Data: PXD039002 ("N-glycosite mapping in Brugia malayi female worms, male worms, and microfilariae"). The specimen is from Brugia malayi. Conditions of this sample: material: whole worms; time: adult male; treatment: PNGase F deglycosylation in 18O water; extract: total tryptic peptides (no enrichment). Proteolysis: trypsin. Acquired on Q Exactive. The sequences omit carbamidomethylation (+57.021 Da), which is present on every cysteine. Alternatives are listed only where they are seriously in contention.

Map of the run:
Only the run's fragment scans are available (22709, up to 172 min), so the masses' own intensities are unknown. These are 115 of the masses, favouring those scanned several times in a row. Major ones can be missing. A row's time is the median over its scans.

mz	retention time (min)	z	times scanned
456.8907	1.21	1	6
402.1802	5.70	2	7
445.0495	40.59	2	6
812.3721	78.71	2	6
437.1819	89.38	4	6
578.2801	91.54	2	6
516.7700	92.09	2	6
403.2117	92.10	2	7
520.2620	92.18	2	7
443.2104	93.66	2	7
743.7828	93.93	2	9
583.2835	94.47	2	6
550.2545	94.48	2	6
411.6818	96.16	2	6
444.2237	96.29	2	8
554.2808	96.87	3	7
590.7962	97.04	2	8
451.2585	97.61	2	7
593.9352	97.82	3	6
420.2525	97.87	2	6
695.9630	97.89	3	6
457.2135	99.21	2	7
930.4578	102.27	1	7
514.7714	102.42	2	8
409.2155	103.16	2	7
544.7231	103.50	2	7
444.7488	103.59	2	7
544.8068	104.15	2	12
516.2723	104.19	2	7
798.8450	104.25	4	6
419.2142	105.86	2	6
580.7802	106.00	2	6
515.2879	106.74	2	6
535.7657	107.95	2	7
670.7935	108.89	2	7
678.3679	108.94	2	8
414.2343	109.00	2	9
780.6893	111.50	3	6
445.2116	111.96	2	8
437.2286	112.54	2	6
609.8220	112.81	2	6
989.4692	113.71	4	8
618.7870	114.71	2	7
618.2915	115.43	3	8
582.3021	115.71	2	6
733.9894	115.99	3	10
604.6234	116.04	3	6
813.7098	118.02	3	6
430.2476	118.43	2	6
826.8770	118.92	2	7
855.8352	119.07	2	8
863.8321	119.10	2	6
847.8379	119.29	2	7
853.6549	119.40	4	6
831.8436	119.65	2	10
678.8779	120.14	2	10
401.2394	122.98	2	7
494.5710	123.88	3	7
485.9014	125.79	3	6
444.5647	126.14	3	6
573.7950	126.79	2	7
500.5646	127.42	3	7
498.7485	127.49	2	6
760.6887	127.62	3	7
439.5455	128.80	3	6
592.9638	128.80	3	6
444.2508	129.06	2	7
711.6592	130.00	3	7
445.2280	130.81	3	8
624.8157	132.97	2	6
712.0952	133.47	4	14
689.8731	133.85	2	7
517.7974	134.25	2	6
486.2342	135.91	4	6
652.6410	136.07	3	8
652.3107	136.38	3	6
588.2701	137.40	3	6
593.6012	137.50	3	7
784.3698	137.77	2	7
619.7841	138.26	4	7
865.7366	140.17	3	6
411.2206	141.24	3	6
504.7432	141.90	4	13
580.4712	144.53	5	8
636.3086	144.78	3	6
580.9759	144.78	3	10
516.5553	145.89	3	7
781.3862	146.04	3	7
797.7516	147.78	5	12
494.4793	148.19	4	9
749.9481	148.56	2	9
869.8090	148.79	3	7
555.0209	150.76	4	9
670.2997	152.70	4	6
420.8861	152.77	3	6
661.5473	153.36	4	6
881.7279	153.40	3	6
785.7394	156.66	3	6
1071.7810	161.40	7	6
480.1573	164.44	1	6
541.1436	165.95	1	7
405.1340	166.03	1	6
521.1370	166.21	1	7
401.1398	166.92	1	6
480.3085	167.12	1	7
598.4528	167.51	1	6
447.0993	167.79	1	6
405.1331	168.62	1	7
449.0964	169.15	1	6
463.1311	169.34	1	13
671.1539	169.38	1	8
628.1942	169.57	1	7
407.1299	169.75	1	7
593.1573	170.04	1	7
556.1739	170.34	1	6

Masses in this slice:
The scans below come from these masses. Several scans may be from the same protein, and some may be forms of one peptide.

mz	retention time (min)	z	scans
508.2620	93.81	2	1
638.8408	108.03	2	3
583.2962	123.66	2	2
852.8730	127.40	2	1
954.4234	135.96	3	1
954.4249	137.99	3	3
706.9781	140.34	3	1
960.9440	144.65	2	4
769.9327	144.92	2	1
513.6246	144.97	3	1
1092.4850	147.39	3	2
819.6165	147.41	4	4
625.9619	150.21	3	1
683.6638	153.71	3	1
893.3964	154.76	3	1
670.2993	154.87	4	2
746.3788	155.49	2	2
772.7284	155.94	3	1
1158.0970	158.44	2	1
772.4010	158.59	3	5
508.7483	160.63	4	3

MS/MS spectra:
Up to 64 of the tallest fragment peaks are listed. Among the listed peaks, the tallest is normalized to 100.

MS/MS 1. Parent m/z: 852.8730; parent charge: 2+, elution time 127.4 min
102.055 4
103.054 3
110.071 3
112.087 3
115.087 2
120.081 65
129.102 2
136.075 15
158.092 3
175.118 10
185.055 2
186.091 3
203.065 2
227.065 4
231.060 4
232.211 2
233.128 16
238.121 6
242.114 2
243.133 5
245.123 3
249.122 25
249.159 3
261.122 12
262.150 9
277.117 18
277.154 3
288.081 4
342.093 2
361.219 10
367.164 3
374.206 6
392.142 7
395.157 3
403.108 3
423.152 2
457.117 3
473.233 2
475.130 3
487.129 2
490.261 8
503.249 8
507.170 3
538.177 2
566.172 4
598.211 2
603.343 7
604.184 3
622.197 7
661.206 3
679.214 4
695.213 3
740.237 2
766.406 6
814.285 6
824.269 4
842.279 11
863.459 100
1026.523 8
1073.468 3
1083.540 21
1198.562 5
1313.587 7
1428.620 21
Candidates:
1. FEDDDGYPYLEVSR - 99%
Peak identities:
102.055 4 immonium E
103.054 3 n/a
110.071 3 n/a
112.087 3 immonium R-NH3
115.087 2 n/a
120.081 65 immonium F
129.102 2 n/a
136.075 15 immonium Y
158.092 3 y1-NH3
175.118 10 y1
185.055 2 n/a
186.091 3 n/a
203.065 2 int(DD-CO)
227.065 4 n/a
231.060 4 int(DD)
232.211 2 n/a
233.128 16 int(YP-CO)
238.121 6 n/a
242.114 2 n/a
243.133 5 int(LE)
245.123 3 y2-NH3
249.122 25 a2
249.159 3 int(YL-CO)
261.122 12 int(YP)
262.150 9 y2
277.117 18 b2
277.154 3 int(YL)
288.081 4 int(DDG)
342.093 2 n/a
361.219 10 y3
367.164 3 n/a
374.206 6 int(PYL)
392.142 7 b3
395.157 3 n/a
403.108 3 int(DDDG)
423.152 2 n/a
457.117 3 n/a
473.233 2 y4-NH3
475.130 3 int(EDDD)
487.129 2 n/a
490.261 8 y4
503.249 8 int(PYLE)
507.170 3 b4
538.177 2 n/a
566.172 4 n/a
598.211 2 n/a
603.343 7 y5
604.184 3 b5-H2O
622.197 7 b5
661.206 3 b6-H2O
679.214 4 b6
695.213 3 n/a
740.237 2 n/a
766.406 6 y6
814.285 6 a7
824.269 4 b7-H2O
842.279 11 b7
863.459 100 y7
1026.523 8 y8
1073.468 3 n/a
1083.540 21 y9
1198.562 5 y10
1313.587 7 y11
1428.620 21 y12

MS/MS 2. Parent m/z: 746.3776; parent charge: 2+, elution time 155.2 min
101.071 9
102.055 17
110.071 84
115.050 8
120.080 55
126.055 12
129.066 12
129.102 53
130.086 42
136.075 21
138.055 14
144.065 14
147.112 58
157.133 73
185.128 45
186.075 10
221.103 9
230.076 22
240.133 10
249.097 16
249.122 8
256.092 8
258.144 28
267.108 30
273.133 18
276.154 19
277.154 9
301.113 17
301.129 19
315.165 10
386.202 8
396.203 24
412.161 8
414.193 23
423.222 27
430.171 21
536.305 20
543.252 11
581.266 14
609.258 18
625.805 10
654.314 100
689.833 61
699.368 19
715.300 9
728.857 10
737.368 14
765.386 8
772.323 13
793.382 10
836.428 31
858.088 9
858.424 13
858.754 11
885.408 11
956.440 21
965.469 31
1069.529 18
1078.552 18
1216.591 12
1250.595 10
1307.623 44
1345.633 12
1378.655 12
Candidates:
1. LAGGDIEHYLFEK - 99%
Peak identities:
101.071 9 int(AG-CO)
102.055 17 immonium E
110.071 84 immonium H
115.050 8 int(GG)
120.080 55 immonium F
126.055 12 n/a
129.066 12 int(AG)
129.102 53 y1-H2O
130.086 42 y1-NH3
136.075 21 immonium Y
138.055 14 n/a
144.065 14 n/a
147.112 58 y1
157.133 73 a2
185.128 45 b2
186.075 10 n/a
221.103 9 n/a
230.076 22 int(GGD)
240.133 10 n/a
249.097 16 int(EH-H2O)
249.122 8 n/a
256.092 8 n/a
258.144 28 y2-H2O
267.108 30 int(EH)
273.133 18 int(HY-CO)
276.154 19 y2
277.154 9 int(YL)
301.113 17 int(AGGD)
301.129 19 int(HY)
315.165 10 n/a
386.202 8 a5
396.203 24 n/a
412.161 8 int(EHY-H2O)
414.193 23 b5
423.222 27 y3
430.171 21 int(EHY)
536.305 20 y4
543.252 11 int(IEHY)
581.266 14 n/a
609.258 18 n/a
625.805 10 y10++
654.314 100 y11++
689.833 61 y12++
699.368 19 y5
715.300 9 n/a
728.857 10 n/a
737.368 14 prec-H2O++
765.386 8 a8
772.323 13 n/a
793.382 10 b8
836.428 31 y6
858.088 9 n/a
858.424 13 n/a
858.754 11 n/a
885.408 11 n/a
956.440 21 b9
965.469 31 y7
1069.529 18 b10
1078.552 18 y8
1216.591 12 b11
1250.595 10 y10
1307.623 44 y11
1345.633 12 b12
1378.655 12 y12

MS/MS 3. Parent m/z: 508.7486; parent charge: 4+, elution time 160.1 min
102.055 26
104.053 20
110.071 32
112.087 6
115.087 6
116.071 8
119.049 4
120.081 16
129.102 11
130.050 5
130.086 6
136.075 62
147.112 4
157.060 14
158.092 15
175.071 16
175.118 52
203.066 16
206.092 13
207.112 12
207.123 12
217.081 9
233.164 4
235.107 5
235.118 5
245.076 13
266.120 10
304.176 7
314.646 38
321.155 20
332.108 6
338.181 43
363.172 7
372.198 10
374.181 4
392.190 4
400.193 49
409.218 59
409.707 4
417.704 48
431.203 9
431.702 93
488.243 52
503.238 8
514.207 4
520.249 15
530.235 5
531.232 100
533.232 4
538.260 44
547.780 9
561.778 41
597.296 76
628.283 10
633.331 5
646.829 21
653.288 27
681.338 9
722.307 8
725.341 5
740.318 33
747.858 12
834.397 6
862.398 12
Candidates:
1. RNEMPPHLFAVSDEAYR - 99%
Peak identities:
102.055 26 immonium E
104.053 20 immonium M
110.071 32 immonium H
112.087 6 immonium R-NH3
115.087 6 n/a
116.071 8 n/a
119.049 4 n/a
120.081 16 immonium F
129.102 11 n/a
130.050 5 n/a
130.086 6 n/a
136.075 62 immonium Y
147.112 4 n/a
157.060 14 n/a
158.092 15 y1-NH3
175.071 16 int(SD-CO)
175.118 52 y1
203.066 16 int(SD)
206.092 13 n/a
207.112 12 int(AY-CO)
207.123 12 int(PH-CO)
217.081 9 int(DE-CO)
233.164 4 n/a
235.107 5 int(AY)
235.118 5 int(PH)
245.076 13 int(DE)
266.120 10 b4++
304.176 7 n/a
314.646 38 b5++
321.155 20 y2-NH3
332.108 6 int(SDE)
338.181 43 y2
363.172 7 b6++
372.198 10 a3
374.181 4 n/a
392.190 4 y3-NH3
400.193 49 b3
409.218 59 y3
409.707 4 n/a
417.704 48 n/a
431.203 9 n/a
431.702 93 b7++
488.243 52 b8++
503.238 8 a4
514.207 4 b4-NH3
520.249 15 y4-H2O
530.235 5 n/a
531.232 100 b4
533.232 4 n/a
538.260 44 y4
547.780 9 n/a
561.778 41 b9++
597.296 76 b10++
628.283 10 b5
633.331 5 n/a
646.829 21 b11++
653.288 27 y5
681.338 9 b12-H2O++
722.307 8 y6-H2O
725.341 5 b6
740.318 33 y6
747.858 12 b13++
834.397 6 a7
862.398 12 b7

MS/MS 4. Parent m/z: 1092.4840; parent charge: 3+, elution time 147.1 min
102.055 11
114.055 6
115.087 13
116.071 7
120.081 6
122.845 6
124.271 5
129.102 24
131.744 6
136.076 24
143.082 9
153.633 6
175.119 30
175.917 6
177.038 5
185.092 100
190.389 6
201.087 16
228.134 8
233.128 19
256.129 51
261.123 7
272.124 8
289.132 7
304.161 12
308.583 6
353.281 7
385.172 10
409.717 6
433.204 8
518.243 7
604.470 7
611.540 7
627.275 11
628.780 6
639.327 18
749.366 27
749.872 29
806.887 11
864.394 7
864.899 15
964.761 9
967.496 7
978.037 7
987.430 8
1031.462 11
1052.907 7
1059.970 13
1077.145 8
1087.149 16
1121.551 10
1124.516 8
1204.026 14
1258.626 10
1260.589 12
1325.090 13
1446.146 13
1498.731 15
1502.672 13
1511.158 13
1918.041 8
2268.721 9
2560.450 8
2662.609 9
Candidates:
1. (ac)-AAAEGNAELCKFEDDDGYPYLEVSREER - 99%
Peak identities:
102.055 11 immonium E
114.055 6 b1
115.087 13 int(AA-CO)
116.071 7 n/a
120.081 6 immonium F
122.845 6 n/a
124.271 5 n/a
129.102 24 n/a
131.744 6 n/a
136.076 24 immonium Y
143.082 9 int(AA)
153.633 6 n/a
175.119 30 y1
175.917 6 n/a
177.038 5 n/a
185.092 100 b2
190.389 6 n/a
201.087 16 int(AE)
228.134 8 a3
233.128 19 int(YP-CO)
256.129 51 b3
261.123 7 int(YP)
272.124 8 int(AAE)
289.132 7 int(CK)
304.161 12 y2
308.583 6 n/a
353.281 7 n/a
385.172 10 b4
409.717 6 n/a
433.204 8 y3
518.243 7 n/a
604.470 7 n/a
611.540 7 n/a
627.275 11 b7
628.780 6 n/a
639.327 18 y10++
749.366 27 y12++
749.872 29 y12++ isotope
806.887 11 y13++
864.394 7 y14++
864.899 15 n/a
964.761 9 n/a
967.496 7 n/a
978.037 7 n/a
987.430 8 n/a
1031.462 11 n/a
1052.907 7 n/a
1059.970 13 y17++
1077.145 8 n/a
1087.149 16 n/a
1121.551 10 n/a
1124.516 8 n/a
1204.026 14 y19++
1258.626 10 n/a
1260.589 12 n/a
1325.090 13 y21++
1446.146 13 y24++
1498.731 15 n/a
1502.672 13 n/a
1511.158 13 n/a
1918.041 8 n/a
2268.721 9 n/a
2560.450 8 n/a
2662.609 9 n/a

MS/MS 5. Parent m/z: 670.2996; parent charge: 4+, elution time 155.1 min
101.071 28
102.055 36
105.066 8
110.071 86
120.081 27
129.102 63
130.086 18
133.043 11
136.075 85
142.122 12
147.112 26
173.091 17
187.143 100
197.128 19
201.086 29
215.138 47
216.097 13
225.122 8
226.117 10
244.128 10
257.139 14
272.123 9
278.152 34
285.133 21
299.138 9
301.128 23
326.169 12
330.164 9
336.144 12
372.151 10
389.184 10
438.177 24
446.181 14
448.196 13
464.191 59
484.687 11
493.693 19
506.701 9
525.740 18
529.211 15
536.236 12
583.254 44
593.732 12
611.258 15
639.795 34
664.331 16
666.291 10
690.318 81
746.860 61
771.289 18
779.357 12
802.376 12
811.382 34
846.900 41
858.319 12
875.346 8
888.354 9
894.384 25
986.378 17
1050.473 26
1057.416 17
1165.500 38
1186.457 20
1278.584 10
Candidates:
1. YYHFCSQAELTIDGVDDKEEMK - 99%
Peak identities:
101.071 28 immonium Q
102.055 36 immonium E
105.066 8 n/a
110.071 86 immonium H
120.081 27 immonium F
129.102 63 y1-H2O
130.086 18 y1-NH3
133.043 11 immonium C(cam)
136.075 85 immonium Y
142.122 12 n/a
147.112 26 y1
173.091 17 int(AE-CO)
187.143 100 int(LT-CO)
197.128 19 int(LT-H2O)
201.086 29 int(AE)
215.138 47 int(LT)
216.097 13 int(SQ)
225.122 8 n/a
226.117 10 n/a
244.128 10 int(DK)
257.139 14 int(HF-CO)
272.123 9 int(DGV)
278.152 34 y2
285.133 21 int(HF)
299.138 9 a2
301.128 23 int(YH)
326.169 12 n/a
330.164 9 int(TID)
336.144 12 n/a
372.151 10 n/a
389.184 10 y3-H2O
438.177 24 n/a
446.181 14 b3-H2O
448.196 13 int(YHF)
464.191 59 b3
484.687 11 b7-H2O++
493.693 19 b7++
506.701 9 n/a
525.740 18 y9++
529.211 15 b8++
536.236 12 y4
583.254 44 y10++
593.732 12 b9++
611.258 15 b4
639.795 34 y11++
664.331 16 y5
666.291 10 n/a
690.318 81 y12++
746.860 61 y13++
771.289 18 b5
779.357 12 y6
802.376 12 y14-H2O++
811.382 34 y14++
846.900 41 y15++
858.319 12 b6
875.346 8 n/a
888.354 9 n/a
894.384 25 y7
986.378 17 b7
1050.473 26 y9
1057.416 17 b8
1165.500 38 y10
1186.457 20 b9
1278.584 10 y11

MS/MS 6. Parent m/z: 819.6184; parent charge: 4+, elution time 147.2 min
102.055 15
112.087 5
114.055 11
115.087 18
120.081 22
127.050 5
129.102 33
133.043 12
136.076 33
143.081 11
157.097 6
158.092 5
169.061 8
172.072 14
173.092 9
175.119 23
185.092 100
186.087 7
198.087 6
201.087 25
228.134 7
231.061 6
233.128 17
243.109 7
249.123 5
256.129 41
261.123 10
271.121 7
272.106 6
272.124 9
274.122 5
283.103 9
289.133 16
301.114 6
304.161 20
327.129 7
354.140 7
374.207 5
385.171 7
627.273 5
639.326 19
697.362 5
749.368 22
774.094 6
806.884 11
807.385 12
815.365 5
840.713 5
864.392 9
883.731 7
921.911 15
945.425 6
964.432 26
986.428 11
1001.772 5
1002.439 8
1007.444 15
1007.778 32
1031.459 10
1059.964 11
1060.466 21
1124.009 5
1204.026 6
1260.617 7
Same neutral mass as scan 4, in a different charge state and at about the same time. Shared peaks include scan 4's y1, y2, y10++, y12++, y13++, y14++, y17++ and y19++.
Candidates:
1. (ac)-AAAEGNAELCKFEDDDGYPYLEVSREER - 99%
Peak identities:
102.055 15 immonium E
112.087 5 immonium R-NH3
114.055 11 b1
115.087 18 int(AA-CO)
120.081 22 immonium F
127.050 5 n/a
129.102 33 n/a
133.043 12 immonium C(cam)
136.076 33 immonium Y
143.081 11 int(AA)
157.097 6 a2
158.092 5 y1-NH3
169.061 8 n/a
172.072 14 int(GN)
173.092 9 int(AE-CO)
175.119 23 y1
185.092 100 b2
186.087 7 int(NA)
198.087 6 n/a
201.087 25 int(AE)
228.134 7 a3
231.061 6 int(DD)
233.128 17 int(YP-CO)
243.109 7 int(GNA)
249.123 5 n/a
256.129 41 b3
261.123 10 int(YP)
271.121 7 n/a
272.106 6 n/a
272.124 9 int(AAE)
274.122 5 int(LC)
283.103 9 int(EGN-H2O)
289.133 16 int(CK)
301.114 6 int(EGN)
304.161 20 y2
327.129 7 n/a
354.140 7 n/a
374.207 5 int(PYL)
385.171 7 b4
627.273 5 b7
639.326 19 y10++
697.362 5 n/a
749.368 22 y12++
774.094 6 n/a
806.884 11 y13++
807.385 12 y13++ isotope
815.365 5 prec-NH3++++
840.713 5 y20+++
864.392 9 y14++
883.731 7 y21+++
921.911 15 y15++
945.425 6 y23+++
964.432 26 y24+++
986.428 11 y16++
1001.772 5 n/a
1002.439 8 n/a
1007.444 15 y25+++
1007.778 32 y25+++ isotope
1031.459 10 n/a
1059.964 11 y17++
1060.466 21 y17++ isotope
1124.009 5 y18++
1204.026 6 y19++
1260.617 7 y10-NH3

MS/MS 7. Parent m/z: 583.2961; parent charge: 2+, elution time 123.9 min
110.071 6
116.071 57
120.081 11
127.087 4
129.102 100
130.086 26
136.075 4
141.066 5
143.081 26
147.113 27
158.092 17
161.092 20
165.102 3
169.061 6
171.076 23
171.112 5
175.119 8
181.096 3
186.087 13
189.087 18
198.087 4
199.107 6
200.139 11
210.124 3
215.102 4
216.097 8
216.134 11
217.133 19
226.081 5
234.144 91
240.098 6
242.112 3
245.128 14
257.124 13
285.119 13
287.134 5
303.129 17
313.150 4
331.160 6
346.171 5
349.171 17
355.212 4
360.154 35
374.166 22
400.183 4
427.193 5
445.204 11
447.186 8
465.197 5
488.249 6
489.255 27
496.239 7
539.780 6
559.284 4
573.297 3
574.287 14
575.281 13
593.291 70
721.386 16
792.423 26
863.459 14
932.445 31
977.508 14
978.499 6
Candidates:
1. STNAAKPFDSK - 99%
Peak identities:
110.071 6 n/a
116.071 57 n/a
120.081 11 immonium F
127.087 4 n/a
129.102 100 y1-H2O
130.086 26 y1-NH3
136.075 4 n/a
141.066 5 n/a
143.081 26 int(AA)
147.113 27 y1
158.092 17 int(NA-CO)
161.092 20 a2
165.102 3 n/a
169.061 6 n/a
171.076 23 b2-H2O
171.112 5 n/a
175.119 8 n/a
181.096 3 n/a
186.087 13 int(NA)
189.087 18 b2
198.087 4 int(TN-H2O)
199.107 6 n/a
200.139 11 int(AK)
210.124 3 n/a
215.102 4 n/a
216.097 8 int(TN)
216.134 11 y2-H2O
217.133 19 int(PF-CO)
226.081 5 n/a
234.144 91 y2
240.098 6 n/a
242.112 3 n/a
245.128 14 int(PF)
257.124 13 int(NAA)
285.119 13 b3-H2O
287.134 5 int(TNA)
303.129 17 b3
313.150 4 n/a
331.160 6 y3-H2O
346.171 5 a4
349.171 17 y3
355.212 4 n/a
360.154 35 int(PFD)
374.166 22 b4
400.183 4 n/a
427.193 5 b5-H2O
445.204 11 b5
447.186 8 int(PFDS)
465.197 5 n/a
488.249 6 int(KPFD)
489.255 27 y9++
496.239 7 y4
539.780 6 y10++
559.284 4 n/a
573.297 3 b6
574.287 14 prec-H2O++
575.281 13 y5-H2O
593.291 70 y5
721.386 16 y6
792.423 26 y7
863.459 14 y8
932.445 31 b9
977.508 14 y9
978.499 6 n/a

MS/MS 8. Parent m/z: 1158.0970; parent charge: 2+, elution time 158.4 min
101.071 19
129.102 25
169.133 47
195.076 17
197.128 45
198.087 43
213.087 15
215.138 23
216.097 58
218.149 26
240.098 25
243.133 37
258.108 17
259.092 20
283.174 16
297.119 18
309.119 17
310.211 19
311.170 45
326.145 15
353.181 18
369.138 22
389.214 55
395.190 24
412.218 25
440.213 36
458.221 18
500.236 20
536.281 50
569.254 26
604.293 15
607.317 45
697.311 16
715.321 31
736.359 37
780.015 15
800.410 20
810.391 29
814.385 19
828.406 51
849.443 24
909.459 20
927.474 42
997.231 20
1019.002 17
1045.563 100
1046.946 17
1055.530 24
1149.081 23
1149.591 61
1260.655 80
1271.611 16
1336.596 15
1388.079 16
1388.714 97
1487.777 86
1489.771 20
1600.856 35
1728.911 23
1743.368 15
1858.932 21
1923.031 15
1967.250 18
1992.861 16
Candidates:
1. GGTLEEQIVQTNPVLEAFGNAK - 99%
Peak identities:
101.071 19 immonium Q
129.102 25 y1-H2O
169.133 47 int(PV-CO)
195.076 17 n/a
197.128 45 int(PV)
198.087 43 b3-H2O
213.087 15 n/a
215.138 23 int(TL)
216.097 58 b3
218.149 26 y2
240.098 25 int(EQ-H2O)
243.133 37 int(LE)
258.108 17 int(EQ)
259.092 20 int(EE)
283.174 16 n/a
297.119 18 n/a
309.119 17 n/a
310.211 19 int(PVL)
311.170 45 b4-H2O
326.145 15 n/a
353.181 18 n/a
369.138 22 n/a
389.214 55 y4
395.190 24 n/a
412.218 25 int(TNPV)
440.213 36 b5-H2O
458.221 18 b5
500.236 20 int(LEEQ)
536.281 50 y5
569.254 26 b6-H2O
604.293 15 n/a
607.317 45 y6
697.311 16 b7-H2O
715.321 31 b7
736.359 37 y7
780.015 15 n/a
800.410 20 a8
810.391 29 b8-H2O
814.385 19 n/a
828.406 51 b8
849.443 24 y8
909.459 20 b9-H2O
927.474 42 b9
997.231 20 n/a
1019.002 17 n/a
1045.563 100 y10
1046.946 17 n/a
1055.530 24 b10
1149.081 23 prec-H2O++
1149.591 61 prec-NH3++
1260.655 80 y12
1271.611 16 n/a
1336.596 15 n/a
1388.079 16 n/a
1388.714 97 y13
1487.777 86 y14
1489.771 20 n/a
1600.856 35 y15
1728.911 23 y16
1743.368 15 n/a
1858.932 21 n/a
1923.031 15 n/a
1967.250 18 n/a
1992.861 16 n/a

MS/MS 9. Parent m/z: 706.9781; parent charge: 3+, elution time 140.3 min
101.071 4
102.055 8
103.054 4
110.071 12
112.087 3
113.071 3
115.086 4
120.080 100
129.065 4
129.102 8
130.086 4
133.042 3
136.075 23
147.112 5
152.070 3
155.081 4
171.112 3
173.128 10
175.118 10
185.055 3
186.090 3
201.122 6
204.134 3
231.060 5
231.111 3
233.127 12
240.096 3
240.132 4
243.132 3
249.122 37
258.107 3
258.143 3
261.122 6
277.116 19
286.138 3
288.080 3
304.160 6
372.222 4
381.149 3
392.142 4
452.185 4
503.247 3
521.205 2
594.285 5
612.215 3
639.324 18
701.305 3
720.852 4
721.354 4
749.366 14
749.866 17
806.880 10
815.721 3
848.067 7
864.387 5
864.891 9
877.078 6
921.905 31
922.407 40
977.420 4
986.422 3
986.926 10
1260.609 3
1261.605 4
Against scan 1, the neutral mass is about 414.18 Da heavier. Shared peaks include that scan's b2, b3 and y1.
Candidates:
1. FEDDDGYPYLEVSREER - 99%
Peak identities:
101.071 4 n/a
102.055 8 immonium E
103.054 4 n/a
110.071 12 n/a
112.087 3 immonium R-NH3
113.071 3 n/a
115.086 4 n/a
120.080 100 immonium F
129.065 4 n/a
129.102 8 n/a
130.086 4 n/a
133.042 3 n/a
136.075 23 immonium Y
147.112 5 n/a
152.070 3 n/a
155.081 4 n/a
171.112 3 n/a
173.128 10 n/a
175.118 10 y1
185.055 3 n/a
186.090 3 n/a
201.122 6 n/a
204.134 3 n/a
231.060 5 int(DD)
231.111 3 n/a
233.127 12 int(YP-CO)
240.096 3 n/a
240.132 4 n/a
243.132 3 int(LE)
249.122 37 a2
258.107 3 n/a
258.143 3 n/a
261.122 6 int(YP)
277.116 19 b2
286.138 3 n/a
288.080 3 int(DDG)
304.160 6 y2
372.222 4 n/a
381.149 3 n/a
392.142 4 b3
452.185 4 n/a
503.247 3 int(PYLE)
521.205 2 n/a
594.285 5 n/a
612.215 3 n/a
639.324 18 y10++
701.305 3 prec-NH3+++
720.852 4 y11++
721.354 4 y11++ isotope
749.366 14 y12++
749.866 17 y12++ isotope
806.880 10 y13++
815.721 3 n/a
848.067 7 n/a
864.387 5 y14++
864.891 9 y14++ isotope
877.078 6 n/a
921.905 31 y15++
922.407 40 y15++ isotope
977.420 4 y16-H2O++
986.422 3 y16++
986.926 10 n/a
1260.609 3 y10-NH3
1261.605 4 y10-NH3 isotope

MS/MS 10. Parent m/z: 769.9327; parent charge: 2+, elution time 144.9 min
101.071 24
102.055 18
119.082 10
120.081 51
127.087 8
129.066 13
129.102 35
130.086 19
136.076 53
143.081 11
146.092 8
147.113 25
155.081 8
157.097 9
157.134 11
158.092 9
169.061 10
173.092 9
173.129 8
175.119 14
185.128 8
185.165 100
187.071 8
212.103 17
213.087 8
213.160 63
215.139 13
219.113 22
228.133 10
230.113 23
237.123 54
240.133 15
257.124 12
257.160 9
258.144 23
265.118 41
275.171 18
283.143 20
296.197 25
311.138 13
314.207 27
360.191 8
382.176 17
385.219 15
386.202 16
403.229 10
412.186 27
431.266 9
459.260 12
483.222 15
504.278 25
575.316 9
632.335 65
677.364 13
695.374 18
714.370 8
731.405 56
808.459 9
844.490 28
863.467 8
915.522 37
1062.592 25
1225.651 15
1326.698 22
Candidates:
1. VITYFAIVGATQQK - 99%
Peak identities:
101.071 24 immonium Q
102.055 18 n/a
119.082 10 n/a
120.081 51 immonium F
127.087 8 n/a
129.066 13 int(GA)
129.102 35 y1-H2O
130.086 19 y1-NH3
136.076 53 immonium Y
143.081 11 n/a
146.092 8 n/a
147.113 25 y1
155.081 8 int(AT-H2O)
157.097 9 int(VG)
157.134 11 int(AI-CO)
158.092 9 n/a
169.061 10 n/a
173.092 9 int(AT)
173.129 8 n/a
175.119 14 n/a
185.128 8 int(AI)
185.165 100 a2
187.071 8 n/a
212.103 17 int(TQ-H2O)
213.087 8 n/a
213.160 63 b2
215.139 13 int(IT)
219.113 22 int(FA)
228.133 10 int(VGA)
230.113 23 int(TQ)
237.123 54 int(TY-CO)
240.133 15 n/a
257.124 12 int(QQ)
257.160 9 y2-H2O
258.144 23 y2-NH3
265.118 41 int(TY)
275.171 18 y2
283.143 20 int(YF-CO)
296.197 25 b3-H2O
311.138 13 int(YF)
314.207 27 b3
360.191 8 n/a
382.176 17 int(YFA)
385.219 15 y3-H2O
386.202 16 y3-NH3
403.229 10 y3
412.186 27 int(TYF)
431.266 9 int(FAIV)
459.260 12 b4-H2O
483.222 15 int(TYFA)
504.278 25 y4
575.316 9 y5
632.335 65 y6
677.364 13 b6-H2O
695.374 18 b6
714.370 8 y7-NH3
731.405 56 y7
808.459 9 b7
844.490 28 y8
863.467 8 n/a
915.522 37 y9
1062.592 25 y10
1225.651 15 y11
1326.698 22 y12

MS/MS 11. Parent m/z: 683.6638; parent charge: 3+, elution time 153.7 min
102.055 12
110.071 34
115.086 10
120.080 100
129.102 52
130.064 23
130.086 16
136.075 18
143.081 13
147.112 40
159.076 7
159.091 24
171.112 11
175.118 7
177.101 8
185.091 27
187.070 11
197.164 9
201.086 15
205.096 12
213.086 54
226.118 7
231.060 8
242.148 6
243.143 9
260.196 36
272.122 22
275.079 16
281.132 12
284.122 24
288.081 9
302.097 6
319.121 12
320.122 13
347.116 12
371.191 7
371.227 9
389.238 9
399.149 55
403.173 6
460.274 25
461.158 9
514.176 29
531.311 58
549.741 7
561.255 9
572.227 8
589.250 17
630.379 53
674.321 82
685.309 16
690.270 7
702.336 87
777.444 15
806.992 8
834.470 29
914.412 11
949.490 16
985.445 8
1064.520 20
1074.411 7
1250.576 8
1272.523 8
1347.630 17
Candidates:
1. KNCWIPDADDGFVAAEIK - 99%
Peak identities:
102.055 12 immonium E
110.071 34 n/a
115.086 10 int(AA-CO)
120.080 100 immonium F
129.102 52 y1-H2O
130.064 23 n/a
130.086 16 y1-NH3
136.075 18 n/a
143.081 13 int(AA)
147.112 40 y1
159.076 7 int(DA-CO)
159.091 24 immonium W
171.112 11 int(VA)
175.118 7 n/a
177.101 8 int(GF-CO)
185.091 27 int(PD-CO)
187.070 11 int(DA)
197.164 9 n/a
201.086 15 int(AE)
205.096 12 int(GF)
213.086 54 int(PD)
226.118 7 b2-NH3
231.060 8 int(DD)
242.148 6 int(VAA)
243.143 9 b2
260.196 36 y2
272.122 22 int(AAE)
275.079 16 int(NC)
281.132 12 n/a
284.122 24 int(PDA)
288.081 9 int(DDG)
302.097 6 int(DAD)
319.121 12 int(CW-CO)
320.122 13 int(DGF)
347.116 12 int(CW)
371.191 7 int(VAAE)
371.227 9 y3-H2O
389.238 9 y3
399.149 55 int(PDAD)
403.173 6 b3
460.274 25 y4
461.158 9 int(NCW)
514.176 29 int(PDADD)
531.311 58 y5
549.741 7 n/a
561.255 9 a4
572.227 8 b4-NH3
589.250 17 b4
630.379 53 y6
674.321 82 y13++
685.309 16 b5-NH3
690.270 7 n/a
702.336 87 b5
777.444 15 y7
806.992 8 n/a
834.470 29 y8
914.412 11 b7
949.490 16 y9
985.445 8 b8
1064.520 20 y10
1074.411 7 n/a
1250.576 8 y12
1272.523 8 b11
1347.630 17 y13

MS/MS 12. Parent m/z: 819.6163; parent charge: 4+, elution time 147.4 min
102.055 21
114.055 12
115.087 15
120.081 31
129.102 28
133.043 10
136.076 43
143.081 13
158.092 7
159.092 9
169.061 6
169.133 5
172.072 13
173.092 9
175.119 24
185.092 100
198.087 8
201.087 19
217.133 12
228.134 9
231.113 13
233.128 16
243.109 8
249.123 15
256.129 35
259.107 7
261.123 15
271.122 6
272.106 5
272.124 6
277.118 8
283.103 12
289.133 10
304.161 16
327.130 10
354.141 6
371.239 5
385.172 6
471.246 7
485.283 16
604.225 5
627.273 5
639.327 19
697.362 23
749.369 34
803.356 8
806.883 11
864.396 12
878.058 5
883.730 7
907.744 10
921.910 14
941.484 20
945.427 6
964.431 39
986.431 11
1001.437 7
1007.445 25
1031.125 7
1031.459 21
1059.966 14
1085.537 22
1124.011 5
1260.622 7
The same neutral mass as scan 4, in a different charge state and at about the same time. Shared peaks include scan 4's b7, y1, y2, y10++, y12++, y13++, y14++ and y17++.
Candidates:
1. (ac)-AAAEGNAELCKFEDDDGYPYLEVSREER - 99%
Peak identities:
102.055 21 immonium E
114.055 12 b1
115.087 15 int(AA-CO)
120.081 31 immonium F
129.102 28 n/a
133.043 10 immonium C(cam)
136.076 43 immonium Y
143.081 13 int(AA)
158.092 7 y1-NH3
159.092 9 n/a
169.061 6 n/a
169.133 5 n/a
172.072 13 int(GN)
173.092 9 int(AE-CO)
175.119 24 y1
185.092 100 b2
198.087 8 n/a
201.087 19 int(AE)
217.133 12 n/a
228.134 9 a3
231.113 13 n/a
233.128 16 int(YP-CO)
243.109 8 int(GNA)
249.123 15 int(FE-CO)
256.129 35 b3
259.107 7 int(FE-H2O)
261.123 15 int(YP)
271.122 6 n/a
272.106 5 n/a
272.124 6 int(AAE)
277.118 8 int(FE)
283.103 12 n/a
289.133 10 int(CK)
304.161 16 y2
327.130 10 n/a
354.141 6 n/a
371.239 5 n/a
385.172 6 b4
471.246 7 n/a
485.283 16 n/a
604.225 5 n/a
627.273 5 b7
639.327 19 y10++
697.362 23 n/a
749.369 34 y12++
803.356 8 n/a
806.883 11 y13++
864.396 12 y14++
878.058 5 n/a
883.730 7 y21+++
907.744 10 n/a
921.910 14 y15++
941.484 20 n/a
945.427 6 y23+++
964.431 39 y24+++
986.431 11 y16++
1001.437 7 n/a
1007.445 25 y25+++
1031.125 7 y26+++
1031.459 21 y26+++ isotope
1059.966 14 y17++
1085.537 22 n/a
1124.011 5 y18++
1260.622 7 y10-NH3

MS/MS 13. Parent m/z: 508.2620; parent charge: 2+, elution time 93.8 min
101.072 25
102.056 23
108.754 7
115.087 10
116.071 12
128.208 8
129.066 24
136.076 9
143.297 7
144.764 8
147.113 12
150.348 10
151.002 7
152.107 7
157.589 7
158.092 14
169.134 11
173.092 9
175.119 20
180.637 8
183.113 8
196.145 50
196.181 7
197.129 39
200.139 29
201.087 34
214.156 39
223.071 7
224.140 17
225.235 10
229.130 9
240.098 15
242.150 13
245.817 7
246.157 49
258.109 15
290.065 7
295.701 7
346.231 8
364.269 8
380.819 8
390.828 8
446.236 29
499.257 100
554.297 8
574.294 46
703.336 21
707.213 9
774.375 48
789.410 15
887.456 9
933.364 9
Candidates:
1. QLAEQAEAR - 99%
Peak identities:
101.072 25 a1
102.056 23 immonium E
108.754 7 n/a
115.087 10 n/a
116.071 12 n/a
128.208 8 n/a
129.066 24 n/a
136.076 9 n/a
143.297 7 n/a
144.764 8 n/a
147.113 12 n/a
150.348 10 n/a
151.002 7 n/a
152.107 7 n/a
157.589 7 n/a
158.092 14 y1-NH3
169.134 11 n/a
173.092 9 int(AE-CO)
175.119 20 y1
180.637 8 n/a
183.113 8 n/a
196.145 50 n/a
196.181 7 n/a
197.129 39 n/a
200.139 29 n/a
201.087 34 int(AE)
214.156 39 a2
223.071 7 n/a
224.140 17 b2-H2O
225.235 10 n/a
229.130 9 y2-NH3
240.098 15 int(EQ-H2O)
242.150 13 b2
245.817 7 n/a
246.157 49 y2
258.109 15 int(EQ)
290.065 7 n/a
295.701 7 n/a
346.231 8 n/a
364.269 8 n/a
380.819 8 n/a
390.828 8 n/a
446.236 29 y4
499.257 100 prec-H2O++
554.297 8 n/a
574.294 46 y5
703.336 21 y6
707.213 9 n/a
774.375 48 y7
789.410 15 n/a
887.456 9 y8
933.364 9 n/a

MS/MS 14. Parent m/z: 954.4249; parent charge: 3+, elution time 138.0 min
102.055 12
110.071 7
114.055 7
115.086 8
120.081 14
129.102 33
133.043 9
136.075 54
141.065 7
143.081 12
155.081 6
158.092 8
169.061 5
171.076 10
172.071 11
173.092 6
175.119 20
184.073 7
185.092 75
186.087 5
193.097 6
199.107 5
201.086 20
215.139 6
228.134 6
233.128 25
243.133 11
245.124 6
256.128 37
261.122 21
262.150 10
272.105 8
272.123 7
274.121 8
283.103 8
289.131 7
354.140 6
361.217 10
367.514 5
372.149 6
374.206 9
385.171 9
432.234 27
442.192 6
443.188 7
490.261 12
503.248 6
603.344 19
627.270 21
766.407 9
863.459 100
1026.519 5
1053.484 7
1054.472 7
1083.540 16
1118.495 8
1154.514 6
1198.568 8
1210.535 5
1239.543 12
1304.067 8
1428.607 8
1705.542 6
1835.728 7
Against scan 4, the neutral mass is about 414.18 Da lighter. Recurring here: scan 4's b1, b2, b3, b4, b7 and y1. Moved by the same mass, divided by the ion's charge: scan 4's y10++ to 432.234 (y7++ here).
Candidates:
1. (ac)-AAAEGNAELCKFEDDDGYPYLEVSR - 99%
Peak identities:
102.055 12 immonium E
110.071 7 n/a
114.055 7 b1
115.086 8 int(AA-CO)
120.081 14 immonium F
129.102 33 n/a
133.043 9 immonium C(cam)
136.075 54 immonium Y
141.065 7 n/a
143.081 12 int(AA)
155.081 6 n/a
158.092 8 y1-NH3
169.061 5 n/a
171.076 10 n/a
172.071 11 int(GN)
173.092 6 int(AE-CO)
175.119 20 y1
184.073 7 n/a
185.092 75 b2
186.087 5 int(NA)
193.097 6 n/a
199.107 5 n/a
201.086 20 int(AE)
215.139 6 int(EL-CO)
228.134 6 a3
233.128 25 int(YP-CO)
243.133 11 int(EL)
245.124 6 y2-NH3
256.128 37 b3
261.122 21 int(YP)
262.150 10 y2
272.105 8 n/a
272.123 7 int(AAE)
274.121 8 int(LC)
283.103 8 n/a
289.131 7 int(CK)
354.140 6 n/a
361.217 10 y3
367.514 5 n/a
372.149 6 int(AEGN)
374.206 9 int(PYL)
385.171 9 b4
432.234 27 y7++
442.192 6 b5
443.188 7 n/a
490.261 12 y4
503.248 6 int(PYLE)
603.344 19 y5
627.270 21 b7
766.407 9 y6
863.459 100 y7
1026.519 5 y8
1053.484 7 y17++
1054.472 7 n/a
1083.540 16 y9
1118.495 8 n/a
1154.514 6 n/a
1198.568 8 y10
1210.535 5 y20++
1239.543 12 n/a
1304.067 8 n/a
1428.607 8 n/a
1705.542 6 n/a
1835.728 7 b17

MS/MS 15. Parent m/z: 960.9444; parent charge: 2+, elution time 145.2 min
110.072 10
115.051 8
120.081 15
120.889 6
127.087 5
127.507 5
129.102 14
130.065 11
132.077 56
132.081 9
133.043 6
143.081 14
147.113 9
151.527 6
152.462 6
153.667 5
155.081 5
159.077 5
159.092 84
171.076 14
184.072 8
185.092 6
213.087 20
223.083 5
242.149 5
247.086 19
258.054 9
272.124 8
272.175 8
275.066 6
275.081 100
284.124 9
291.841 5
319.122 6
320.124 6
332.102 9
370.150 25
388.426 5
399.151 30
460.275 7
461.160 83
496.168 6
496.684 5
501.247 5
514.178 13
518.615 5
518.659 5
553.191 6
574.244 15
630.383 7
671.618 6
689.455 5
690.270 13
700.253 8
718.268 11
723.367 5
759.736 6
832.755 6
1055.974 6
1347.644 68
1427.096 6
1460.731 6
Against scan 11, this peptide measures about 128.10 Da lighter. Recurring here: that scan's y1, y4, y6 and y13. Moved by the same mass: scan 11's b3 to 275.081 (b2 here), b4 to 461.160 (b3 here), b5 to 574.244 (b4 here).
Candidates:
1. NCWIPDADDGFVAAEIK - 90%
Peak identities:
110.072 10 n/a
115.051 8 n/a
120.081 15 immonium F
120.889 6 n/a
127.087 5 n/a
127.507 5 n/a
129.102 14 y1-H2O
130.065 11 n/a
132.077 56 n/a
132.081 9 n/a
133.043 6 immonium C(cam)
143.081 14 int(AA)
147.113 9 y1
151.527 6 n/a
152.462 6 n/a
153.667 5 n/a
155.081 5 n/a
159.077 5 n/a
159.092 84 immonium W
171.076 14 n/a
184.072 8 n/a
185.092 6 int(PD-CO)
213.087 20 int(PD)
223.083 5 n/a
242.149 5 int(VAA)
247.086 19 a2
258.054 9 b2-NH3
272.124 8 int(AAE)
272.175 8 n/a
275.066 6 n/a
275.081 100 b2
284.124 9 int(PDA)
291.841 5 n/a
319.122 6 n/a
320.124 6 int(DGF)
332.102 9 n/a
370.150 25 n/a
388.426 5 n/a
399.151 30 int(PDAD)
460.275 7 y4
461.160 83 b3
496.168 6 n/a
496.684 5 n/a
501.247 5 n/a
514.178 13 int(PDADD)
518.615 5 n/a
518.659 5 n/a
553.191 6 n/a
574.244 15 b4
630.383 7 y6
671.618 6 n/a
689.455 5 n/a
690.270 13 n/a
700.253 8 n/a
718.268 11 n/a
723.367 5 n/a
759.736 6 n/a
832.755 6 n/a
1055.974 6 n/a
1347.644 68 y13
1427.096 6 n/a
1460.731 6 y14

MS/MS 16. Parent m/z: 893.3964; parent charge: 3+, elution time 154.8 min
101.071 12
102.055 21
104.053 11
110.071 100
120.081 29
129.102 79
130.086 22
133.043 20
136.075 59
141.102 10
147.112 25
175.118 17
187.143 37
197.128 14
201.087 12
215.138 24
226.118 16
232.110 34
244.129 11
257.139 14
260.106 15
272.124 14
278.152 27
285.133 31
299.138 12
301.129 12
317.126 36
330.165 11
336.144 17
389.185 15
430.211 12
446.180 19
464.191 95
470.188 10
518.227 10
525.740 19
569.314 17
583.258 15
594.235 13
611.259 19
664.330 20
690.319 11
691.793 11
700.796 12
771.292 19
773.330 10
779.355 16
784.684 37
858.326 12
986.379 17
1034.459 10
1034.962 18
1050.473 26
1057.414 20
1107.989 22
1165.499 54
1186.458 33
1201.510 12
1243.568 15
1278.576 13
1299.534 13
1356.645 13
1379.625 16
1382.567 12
The same neutral mass as scan 5, in a different charge state and at about the same time. Recurring here: that scan's y5, y6, y9, y9++, y10, y10++, y11 and y12++.
Candidates:
1. YYHFCSQAELTIDGVDDKEEMK - 99%
Peak identities:
101.071 12 immonium Q
102.055 21 immonium E
104.053 11 immonium M
110.071 100 immonium H
120.081 29 immonium F
129.102 79 y1-H2O
130.086 22 y1-NH3
133.043 20 immonium C(cam)
136.075 59 immonium Y
141.102 10 n/a
147.112 25 y1
175.118 17 n/a
187.143 37 int(LT-CO)
197.128 14 int(LT-H2O)
201.087 12 int(AE)
215.138 24 int(LT)
226.118 16 n/a
232.110 34 n/a
244.129 11 int(DK)
257.139 14 int(HF-CO)
260.106 15 y4-NH3++
272.124 14 int(DGV)
278.152 27 y2
285.133 31 int(HF)
299.138 12 a2
301.129 12 int(YH)
317.126 36 n/a
330.165 11 int(TID)
336.144 17 n/a
389.185 15 y3-H2O
430.211 12 n/a
446.180 19 b3-H2O
464.191 95 b3
470.188 10 n/a
518.227 10 y4-H2O
525.740 19 y9++
569.314 17 n/a
583.258 15 y10++
594.235 13 n/a
611.259 19 b4
664.330 20 y5
690.319 11 y12++
691.793 11 b11-H2O++
700.796 12 b11++
771.292 19 b5
773.330 10 n/a
779.355 16 y6
784.684 37 y20+++
858.326 12 b6
986.379 17 b7
1034.459 10 y18++
1034.962 18 y18++ isotope
1050.473 26 y9
1057.414 20 b8
1107.989 22 y19++
1165.499 54 y10
1186.458 33 b9
1201.510 12 n/a
1243.568 15 n/a
1278.576 13 y11
1299.534 13 b10
1356.645 13 n/a
1379.625 16 y12
1382.567 12 b11-H2O

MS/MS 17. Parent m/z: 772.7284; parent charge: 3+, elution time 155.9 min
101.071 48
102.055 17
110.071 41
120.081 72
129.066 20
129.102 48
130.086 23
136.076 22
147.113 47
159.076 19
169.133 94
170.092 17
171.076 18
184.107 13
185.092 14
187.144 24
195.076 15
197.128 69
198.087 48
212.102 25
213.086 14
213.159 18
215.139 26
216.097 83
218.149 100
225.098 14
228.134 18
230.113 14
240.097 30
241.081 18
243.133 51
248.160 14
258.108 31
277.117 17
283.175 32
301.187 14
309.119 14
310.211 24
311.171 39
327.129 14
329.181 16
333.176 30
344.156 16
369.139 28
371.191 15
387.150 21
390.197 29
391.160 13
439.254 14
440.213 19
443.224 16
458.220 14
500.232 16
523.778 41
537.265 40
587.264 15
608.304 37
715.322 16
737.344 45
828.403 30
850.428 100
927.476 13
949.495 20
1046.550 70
Relative to scan 8, the neutral mass is about 0.98 Da heavier. Recurring here: that scan's b3, b5, b7, b8, b9 and y2. Shifted by that mass: scan 8's y4 to 390.197, y5 to 537.265, y6 to 608.304, y7 to 737.344, y8 to 850.428.
Candidates:
1. GGTLEEQIVQTNPVLEAFGN(deam)AK - 99%
Peak identities:
101.071 48 immonium Q
102.055 17 immonium E
110.071 41 n/a
120.081 72 immonium F
129.066 20 n/a
129.102 48 y1-H2O
130.086 23 y1-NH3
136.076 22 n/a
147.113 47 y1
159.076 19 int(GT)
169.133 94 int(PV-CO)
170.092 17 n/a
171.076 18 n/a
184.107 13 int(NP-CO)
185.092 14 n/a
187.144 24 int(TL-CO)
195.076 15 n/a
197.128 69 int(PV)
198.087 48 b3-H2O
212.102 25 int(NP)
213.086 14 n/a
213.159 18 int(IV)
215.139 26 int(TL)
216.097 83 b3
218.149 100 y2
225.098 14 n/a
228.134 18 int(VQ)
230.113 14 int(QT)
240.097 30 int(EQ-H2O)
241.081 18 n/a
243.133 51 int(LE)
248.160 14 n/a
258.108 31 int(EQ)
277.117 17 n/a
283.175 32 n/a
301.187 14 a4
309.119 14 n/a
310.211 24 int(PVL)
311.171 39 b4-H2O
327.129 14 n/a
329.181 16 b4
333.176 30 y3
344.156 16 int(QTN)
369.139 28 int(EEQ-H2O)
371.191 15 int(EQI)
387.150 21 int(EEQ)
390.197 29 y4
391.160 13 int(AFGN(deam))
439.254 14 int(PVLE)
440.213 19 b5-H2O
443.224 16 int(VQTN)
458.220 14 b5
500.232 16 int(LEEQ)
523.778 41 y10++
537.265 40 y5
587.264 15 b6
608.304 37 y6
715.322 16 b7
737.344 45 y7
828.403 30 b8
850.428 100 y8
927.476 13 b9
949.495 20 y9
1046.550 70 y10

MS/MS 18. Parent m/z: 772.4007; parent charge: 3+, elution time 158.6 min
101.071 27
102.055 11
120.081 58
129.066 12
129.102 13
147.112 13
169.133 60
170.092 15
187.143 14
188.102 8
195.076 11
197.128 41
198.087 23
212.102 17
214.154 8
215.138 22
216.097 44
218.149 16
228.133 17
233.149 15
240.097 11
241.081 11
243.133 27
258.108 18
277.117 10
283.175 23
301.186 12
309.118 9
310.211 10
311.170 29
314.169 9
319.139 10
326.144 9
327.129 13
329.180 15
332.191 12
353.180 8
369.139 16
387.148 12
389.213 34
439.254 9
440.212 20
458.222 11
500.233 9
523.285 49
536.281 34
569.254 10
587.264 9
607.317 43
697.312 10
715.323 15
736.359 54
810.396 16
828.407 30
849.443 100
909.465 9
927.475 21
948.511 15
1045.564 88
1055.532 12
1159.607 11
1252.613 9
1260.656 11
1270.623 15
The same neutral mass as scan 8, at another charge and at about the same time. Recurring here: scan 8's y2, y4, y5, y6, y7, y8, y10 and y12.
Candidates:
1. GGTLEEQIVQTNPVLEAFGNAK - 99%
Peak identities:
101.071 27 immonium Q
102.055 11 immonium E
120.081 58 immonium F
129.066 12 n/a
129.102 13 y1-H2O
147.112 13 y1
169.133 60 int(PV-CO)
170.092 15 n/a
187.143 14 int(TL-CO)
188.102 8 a3
195.076 11 n/a
197.128 41 int(PV)
198.087 23 b3-H2O
212.102 17 int(NP)
214.154 8 n/a
215.138 22 int(TL)
216.097 44 b3
218.149 16 y2
228.133 17 int(VQ)
233.149 15 n/a
240.097 11 int(EQ-H2O)
241.081 11 n/a
243.133 27 int(LE)
258.108 18 int(EQ)
277.117 10 n/a
283.175 23 n/a
301.186 12 a4
309.118 9 n/a
310.211 10 int(PVL)
311.170 29 b4-H2O
314.169 9 int(LEA)
319.139 10 int(FGN)
326.144 9 n/a
327.129 13 n/a
329.180 15 b4
332.191 12 y3
353.180 8 n/a
369.139 16 int(EEQ-H2O)
387.148 12 int(EEQ)
389.213 34 y4
439.254 9 int(PVLE)
440.212 20 b5-H2O
458.222 11 b5
500.233 9 int(LEEQ)
523.285 49 y10++
536.281 34 y5
569.254 10 b6-H2O
587.264 9 b6
607.317 43 y6
697.312 10 b7-H2O
715.323 15 b7
736.359 54 y7
810.396 16 b8-H2O
828.407 30 b8
849.443 100 y8
909.465 9 b9-H2O
927.475 21 b9
948.511 15 y9
1045.564 88 y10
1055.532 12 b10
1159.607 11 y11
1252.613 9 b12-H2O
1260.656 11 y12
1270.623 15 b12

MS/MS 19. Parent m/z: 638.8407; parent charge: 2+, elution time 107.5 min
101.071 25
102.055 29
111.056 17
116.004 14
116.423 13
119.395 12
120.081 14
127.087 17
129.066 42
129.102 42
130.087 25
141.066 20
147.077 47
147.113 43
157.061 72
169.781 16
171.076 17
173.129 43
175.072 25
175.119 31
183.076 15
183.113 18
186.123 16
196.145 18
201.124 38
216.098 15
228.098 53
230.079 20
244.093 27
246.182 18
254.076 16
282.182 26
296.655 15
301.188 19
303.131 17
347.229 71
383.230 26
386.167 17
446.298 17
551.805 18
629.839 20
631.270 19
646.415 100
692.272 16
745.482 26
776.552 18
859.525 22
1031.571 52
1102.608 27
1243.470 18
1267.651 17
Candidates:
1. SSAGDNVTVVTVK - 99%
Peak identities:
101.071 25 int(AG-CO)
102.055 29 n/a
111.056 17 n/a
116.004 14 n/a
116.423 13 n/a
119.395 12 n/a
120.081 14 n/a
127.087 17 n/a
129.066 42 int(AG)
129.102 42 y1-H2O
130.087 25 y1-NH3
141.066 20 n/a
147.077 47 a2
147.113 43 y1
157.061 72 b2-H2O
169.781 16 n/a
171.076 17 n/a
173.129 43 int(VT-CO)
175.072 25 b2
175.119 31 n/a
183.076 15 n/a
183.113 18 int(VT-H2O)
186.123 16 n/a
196.145 18 n/a
201.124 38 int(VT)
216.098 15 int(SAG)
228.098 53 b3-H2O
230.079 20 int(DN)
244.093 27 int(AGD)
246.182 18 y2
254.076 16 n/a
282.182 26 n/a
296.655 15 n/a
301.188 19 n/a
303.131 17 b4
347.229 71 y3
383.230 26 n/a
386.167 17 int(GDNV)
446.298 17 y4
551.805 18 y11++
629.839 20 prec-H2O++
631.270 19 b7
646.415 100 y6
692.272 16 n/a
745.482 26 y7
776.552 18 n/a
859.525 22 y8
1031.571 52 y10
1102.608 27 y11
1243.470 18 n/a
1267.651 17 n/a

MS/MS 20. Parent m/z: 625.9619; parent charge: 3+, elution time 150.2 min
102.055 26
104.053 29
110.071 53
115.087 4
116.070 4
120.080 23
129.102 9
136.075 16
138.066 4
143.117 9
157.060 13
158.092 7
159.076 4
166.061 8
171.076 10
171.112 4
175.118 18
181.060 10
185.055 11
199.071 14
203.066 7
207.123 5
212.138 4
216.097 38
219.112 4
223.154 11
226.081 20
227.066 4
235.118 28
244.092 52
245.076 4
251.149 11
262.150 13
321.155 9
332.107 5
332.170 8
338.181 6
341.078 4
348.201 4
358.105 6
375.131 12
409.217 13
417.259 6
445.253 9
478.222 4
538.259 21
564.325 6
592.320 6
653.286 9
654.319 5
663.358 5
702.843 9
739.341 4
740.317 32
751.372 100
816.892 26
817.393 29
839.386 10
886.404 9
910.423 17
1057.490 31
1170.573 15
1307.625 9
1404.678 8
Relative to scan 3, the neutral mass is about 156.10 Da lighter. Shared peaks include scan 3's y1, y2, y3, y4, y5 and y6. Moved by the same mass: scan 3's b3 to 244.092 (b2 here), b4 to 375.131 (b3 here).
Candidates:
1. NEMPPHLFAVSDEAYR - 99%
Peak identities:
102.055 26 immonium E
104.053 29 immonium M
110.071 53 immonium H
115.087 4 n/a
116.070 4 n/a
120.080 23 immonium F
129.102 9 n/a
136.075 16 immonium Y
138.066 4 n/a
143.117 9 int(AV-CO)
157.060 13 n/a
158.092 7 y1-NH3
159.076 4 n/a
166.061 8 n/a
171.076 10 n/a
171.112 4 int(AV)
175.118 18 y1
181.060 10 n/a
185.055 11 int(SD-H2O)
199.071 14 n/a
203.066 7 int(SD)
207.123 5 int(PH-CO)
212.138 4 n/a
216.097 38 a2
219.112 4 int(FA)
223.154 11 int(HL-CO)
226.081 20 b2-H2O
227.066 4 b2-NH3
235.118 28 int(PH)
244.092 52 b2
245.076 4 int(DE)
251.149 11 int(HL)
262.150 13 n/a
321.155 9 y2-NH3
332.107 5 int(SDE)
332.170 8 int(PPH)
338.181 6 y2
341.078 4 n/a
348.201 4 int(PHL)
358.105 6 b3-NH3
375.131 12 b3
409.217 13 y3
417.259 6 n/a
445.253 9 int(PPHL)
478.222 4 n/a
538.259 21 y4
564.325 6 n/a
592.320 6 int(PPHLF)
653.286 9 y5
654.319 5 y11++
663.358 5 int(PPHLFA)
702.843 9 y12++
739.341 4 n/a
740.317 32 y6
751.372 100 y13++
816.892 26 y14++
817.393 29 y14++ isotope
839.386 10 y7
886.404 9 n/a
910.423 17 y8
1057.490 31 y9
1170.573 15 y10
1307.625 9 y11
1404.678 8 y12

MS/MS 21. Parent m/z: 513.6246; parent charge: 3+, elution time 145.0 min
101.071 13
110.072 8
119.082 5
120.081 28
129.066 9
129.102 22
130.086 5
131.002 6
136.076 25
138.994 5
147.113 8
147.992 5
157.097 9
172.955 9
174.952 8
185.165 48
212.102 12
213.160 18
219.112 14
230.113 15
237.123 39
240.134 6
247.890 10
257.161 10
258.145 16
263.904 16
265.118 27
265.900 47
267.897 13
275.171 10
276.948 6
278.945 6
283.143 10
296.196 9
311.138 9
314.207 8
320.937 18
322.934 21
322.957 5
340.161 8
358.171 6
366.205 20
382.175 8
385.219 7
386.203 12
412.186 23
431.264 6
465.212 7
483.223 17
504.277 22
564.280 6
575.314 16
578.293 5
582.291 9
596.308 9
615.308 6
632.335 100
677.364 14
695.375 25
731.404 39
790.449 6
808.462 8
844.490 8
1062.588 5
Same neutral mass as scan 10, in a different charge state and at about the same time. Shared peaks include scan 10's y1, y2, y4, y5, y6, y7, y8 and y10.
Candidates:
1. VITYFAIVGATQQK - 99%
Peak identities:
101.071 13 immonium Q
110.072 8 n/a
119.082 5 n/a
120.081 28 immonium F
129.066 9 int(GA)
129.102 22 y1-H2O
130.086 5 y1-NH3
131.002 6 n/a
136.076 25 immonium Y
138.994 5 n/a
147.113 8 y1
147.992 5 n/a
157.097 9 int(VG)
172.955 9 n/a
174.952 8 n/a
185.165 48 a2
212.102 12 int(TQ-H2O)
213.160 18 b2
219.112 14 int(FA)
230.113 15 int(TQ)
237.123 39 int(TY-CO)
240.134 6 n/a
247.890 10 n/a
257.161 10 y2-H2O
258.145 16 y2-NH3
263.904 16 n/a
265.118 27 int(TY)
265.900 47 n/a
267.897 13 n/a
275.171 10 y2
276.948 6 n/a
278.945 6 n/a
283.143 10 int(YF-CO)
296.196 9 b3-H2O
311.138 9 int(YF)
314.207 8 b3
320.937 18 n/a
322.934 21 n/a
322.957 5 n/a
340.161 8 int(TQQ-H2O)
358.171 6 int(TQQ)
366.205 20 y7++
382.175 8 int(YFA)
385.219 7 y3-H2O
386.203 12 y3-NH3
412.186 23 int(TYF)
431.264 6 int(FAIV)
465.212 7 n/a
483.223 17 int(TYFA)
504.277 22 y4
564.280 6 n/a
575.314 16 y5
578.293 5 n/a
582.291 9 n/a
596.308 9 n/a
615.308 6 y6-NH3
632.335 100 y6
677.364 14 b6-H2O
695.375 25 b6
731.404 39 y7
790.449 6 b7-H2O
808.462 8 b7
844.490 8 y8
1062.588 5 y10

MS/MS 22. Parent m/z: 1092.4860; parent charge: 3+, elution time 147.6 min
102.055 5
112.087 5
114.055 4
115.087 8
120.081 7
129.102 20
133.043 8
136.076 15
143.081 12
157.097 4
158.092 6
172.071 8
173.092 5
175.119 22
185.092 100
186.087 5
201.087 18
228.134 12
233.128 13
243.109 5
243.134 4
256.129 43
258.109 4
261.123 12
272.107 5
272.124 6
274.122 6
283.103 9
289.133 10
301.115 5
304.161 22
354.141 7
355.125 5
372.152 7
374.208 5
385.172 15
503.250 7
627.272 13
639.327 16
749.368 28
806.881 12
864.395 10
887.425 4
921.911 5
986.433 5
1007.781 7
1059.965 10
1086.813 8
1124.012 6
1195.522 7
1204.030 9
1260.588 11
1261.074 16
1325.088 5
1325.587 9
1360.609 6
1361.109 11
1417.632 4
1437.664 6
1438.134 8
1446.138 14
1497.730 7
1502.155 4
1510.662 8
Same neutral mass as scan 12, in a different charge state and at about the same time. Shared peaks include that scan's y10++, y12++, y13++, y14++, y15++, y16++, y17++ and y18++.
Candidates:
1. (ac)-AAAEGNAELCKFEDDDGYPYLEVSREER - 99%
Peak identities:
102.055 5 immonium E
112.087 5 immonium R-NH3
114.055 4 b1
115.087 8 int(AA-CO)
120.081 7 immonium F
129.102 20 n/a
133.043 8 immonium C(cam)
136.076 15 immonium Y
143.081 12 int(AA)
157.097 4 a2
158.092 6 y1-NH3
172.071 8 int(GN)
173.092 5 int(AE-CO)
175.119 22 y1
185.092 100 b2
186.087 5 int(NA)
201.087 18 int(AE)
228.134 12 a3
233.128 13 int(YP-CO)
243.109 5 int(GNA)
243.134 4 int(EL)
256.129 43 b3
258.109 4 int(AEG)
261.123 12 int(YP)
272.107 5 n/a
272.124 6 int(AAE)
274.122 6 int(LC)
283.103 9 int(EGN-H2O)
289.133 10 int(CK)
301.115 5 int(EGN)
304.161 22 y2
354.141 7 n/a
355.125 5 n/a
372.152 7 int(AEGN)
374.208 5 int(PYL)
385.172 15 b4
503.250 7 int(PYLE)
627.272 13 b7
639.327 16 y10++
749.368 28 y12++
806.881 12 y13++
864.395 10 y14++
887.425 4 y7-NH3
921.911 5 y15++
986.433 5 y16++
1007.781 7 n/a
1059.965 10 y17++
1086.813 8 prec-NH3+++
1124.012 6 y18++
1195.522 7 y19-NH3++
1204.030 9 y19++
1260.588 11 n/a
1261.074 16 n/a
1325.088 5 y21++
1325.587 9 y21++ isotope
1360.609 6 y22++
1361.109 11 y22++ isotope
1417.632 4 y23++
1437.664 6 n/a
1438.134 8 n/a
1446.138 14 y24++
1497.730 7 y12
1502.155 4 y25-NH3++
1510.662 8 y25++

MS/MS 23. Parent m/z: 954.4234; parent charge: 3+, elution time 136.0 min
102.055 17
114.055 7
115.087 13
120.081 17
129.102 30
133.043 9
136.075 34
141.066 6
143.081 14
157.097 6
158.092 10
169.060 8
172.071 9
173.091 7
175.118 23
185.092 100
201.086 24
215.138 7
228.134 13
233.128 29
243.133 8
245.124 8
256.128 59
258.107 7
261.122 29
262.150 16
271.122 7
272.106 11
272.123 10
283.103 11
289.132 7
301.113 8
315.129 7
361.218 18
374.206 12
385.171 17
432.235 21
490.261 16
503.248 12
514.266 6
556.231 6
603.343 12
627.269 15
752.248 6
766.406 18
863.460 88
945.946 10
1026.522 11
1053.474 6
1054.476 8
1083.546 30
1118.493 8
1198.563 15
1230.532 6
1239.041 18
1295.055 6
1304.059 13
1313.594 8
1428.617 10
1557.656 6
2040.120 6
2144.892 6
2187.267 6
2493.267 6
The same precursor as scan 14, but 2 min earlier. Recurring here: scan 14's y5, y6, y7, y7++, y8, y9, y10 and y17++.
Candidates:
1. (ac)-AAAEGNAELCKFEDDDGYPYLEVSR - 99%
Peak identities:
102.055 17 immonium E
114.055 7 b1
115.087 13 int(AA-CO)
120.081 17 immonium F
129.102 30 n/a
133.043 9 immonium C(cam)
136.075 34 immonium Y
141.066 6 n/a
143.081 14 int(AA)
157.097 6 a2
158.092 10 y1-NH3
169.060 8 n/a
172.071 9 int(GN)
173.091 7 int(AE-CO)
175.118 23 y1
185.092 100 b2
201.086 24 int(AE)
215.138 7 int(EL-CO)
228.134 13 a3
233.128 29 int(YP-CO)
243.133 8 int(EL)
245.124 8 y2-NH3
256.128 59 b3
258.107 7 int(AEG)
261.122 29 int(YP)
262.150 16 y2
271.122 7 n/a
272.106 11 n/a
272.123 10 int(AAE)
283.103 11 int(EGN-H2O)
289.132 7 int(CK)
301.113 8 int(EGN)
315.129 7 int(NAE)
361.218 18 y3
374.206 12 int(PYL)
385.171 17 b4
432.235 21 y7++
490.261 16 y4
503.248 12 int(PYLE)
514.266 6 n/a
556.231 6 b6
603.343 12 y5
627.269 15 b7
752.248 6 n/a
766.406 18 y6
863.460 88 y7
945.946 10 n/a
1026.522 11 y8
1053.474 6 y17++
1054.476 8 n/a
1083.546 30 y9
1118.493 8 n/a
1198.563 15 y10
1230.532 6 y21-NH3++
1239.041 18 y21++
1295.055 6 y22-NH3++
1304.059 13 n/a
1313.594 8 y11
1428.617 10 y12
1557.656 6 y13
2040.120 6 n/a
2144.892 6 n/a
2187.267 6 n/a
2493.267 6 n/a

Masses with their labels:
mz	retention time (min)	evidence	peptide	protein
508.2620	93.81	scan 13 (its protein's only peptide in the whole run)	QLAEQAEAR	bma-rpl-19 (rests on one peptide)
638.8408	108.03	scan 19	SSAGDNVTVVTVK	Bma-myo-3
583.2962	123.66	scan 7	STNAAKPFDSK	Bma-myo-3
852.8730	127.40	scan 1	FEDDDGYPYLEVSR	Bma-myo-3
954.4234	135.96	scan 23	(ac)-AAAEGNAELCKFEDDDGYPYLEVSR	Bma-myo-3
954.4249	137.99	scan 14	(ac)-AAAEGNAELCKFEDDDGYPYLEVSR	Bma-myo-3
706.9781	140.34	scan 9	FEDDDGYPYLEVSREER	Bma-myo-3
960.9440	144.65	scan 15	NCWIPDADDGFVAAEIK	Bma-myo-3
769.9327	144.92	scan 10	VITYFAIVGATQQK	Bma-myo-3
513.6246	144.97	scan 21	VITYFAIVGATQQK	Bma-myo-3
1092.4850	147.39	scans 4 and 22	(ac)-AAAEGNAELCKFEDDDGYPYLEVSREER	Bma-myo-3
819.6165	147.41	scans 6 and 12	(ac)-AAAEGNAELCKFEDDDGYPYLEVSREER	Bma-myo-3
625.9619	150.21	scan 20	NEMPPHLFAVSDEAYR	Bma-myo-3
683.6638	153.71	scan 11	KNCWIPDADDGFVAAEIK	Bma-myo-3
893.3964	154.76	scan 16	YYHFCSQAELTIDGVDDKEEMK	Bma-myo-3
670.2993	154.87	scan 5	YYHFCSQAELTIDGVDDKEEMK	Bma-myo-3
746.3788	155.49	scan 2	LAGGDIEHYLFEK	Bma-myo-3
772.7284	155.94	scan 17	GGTLEEQIVQTNPVLEAFGN(deam)AK	Bma-myo-3
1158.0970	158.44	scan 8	GGTLEEQIVQTNPVLEAFGNAK	Bma-myo-3
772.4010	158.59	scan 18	GGTLEEQIVQTNPVLEAFGNAK	Bma-myo-3
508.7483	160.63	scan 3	RNEMPPHLFAVSDEAYR	Bma-myo-3

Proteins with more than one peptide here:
- Scans 1, 2, 3, 4, 5, 6, 7, 8, 9, 10, 11, 12, 14, 15, 16, 17, 18, 19, 20, 21, 22 and 23: 14 peptides of BMA-MYO-3 (Bma-myo-3, A0A1P6BIP7). These scans cover residues 2-71, 153-169, 197-210, 217-238, 262-274 and 313-334 of its 1965 residues.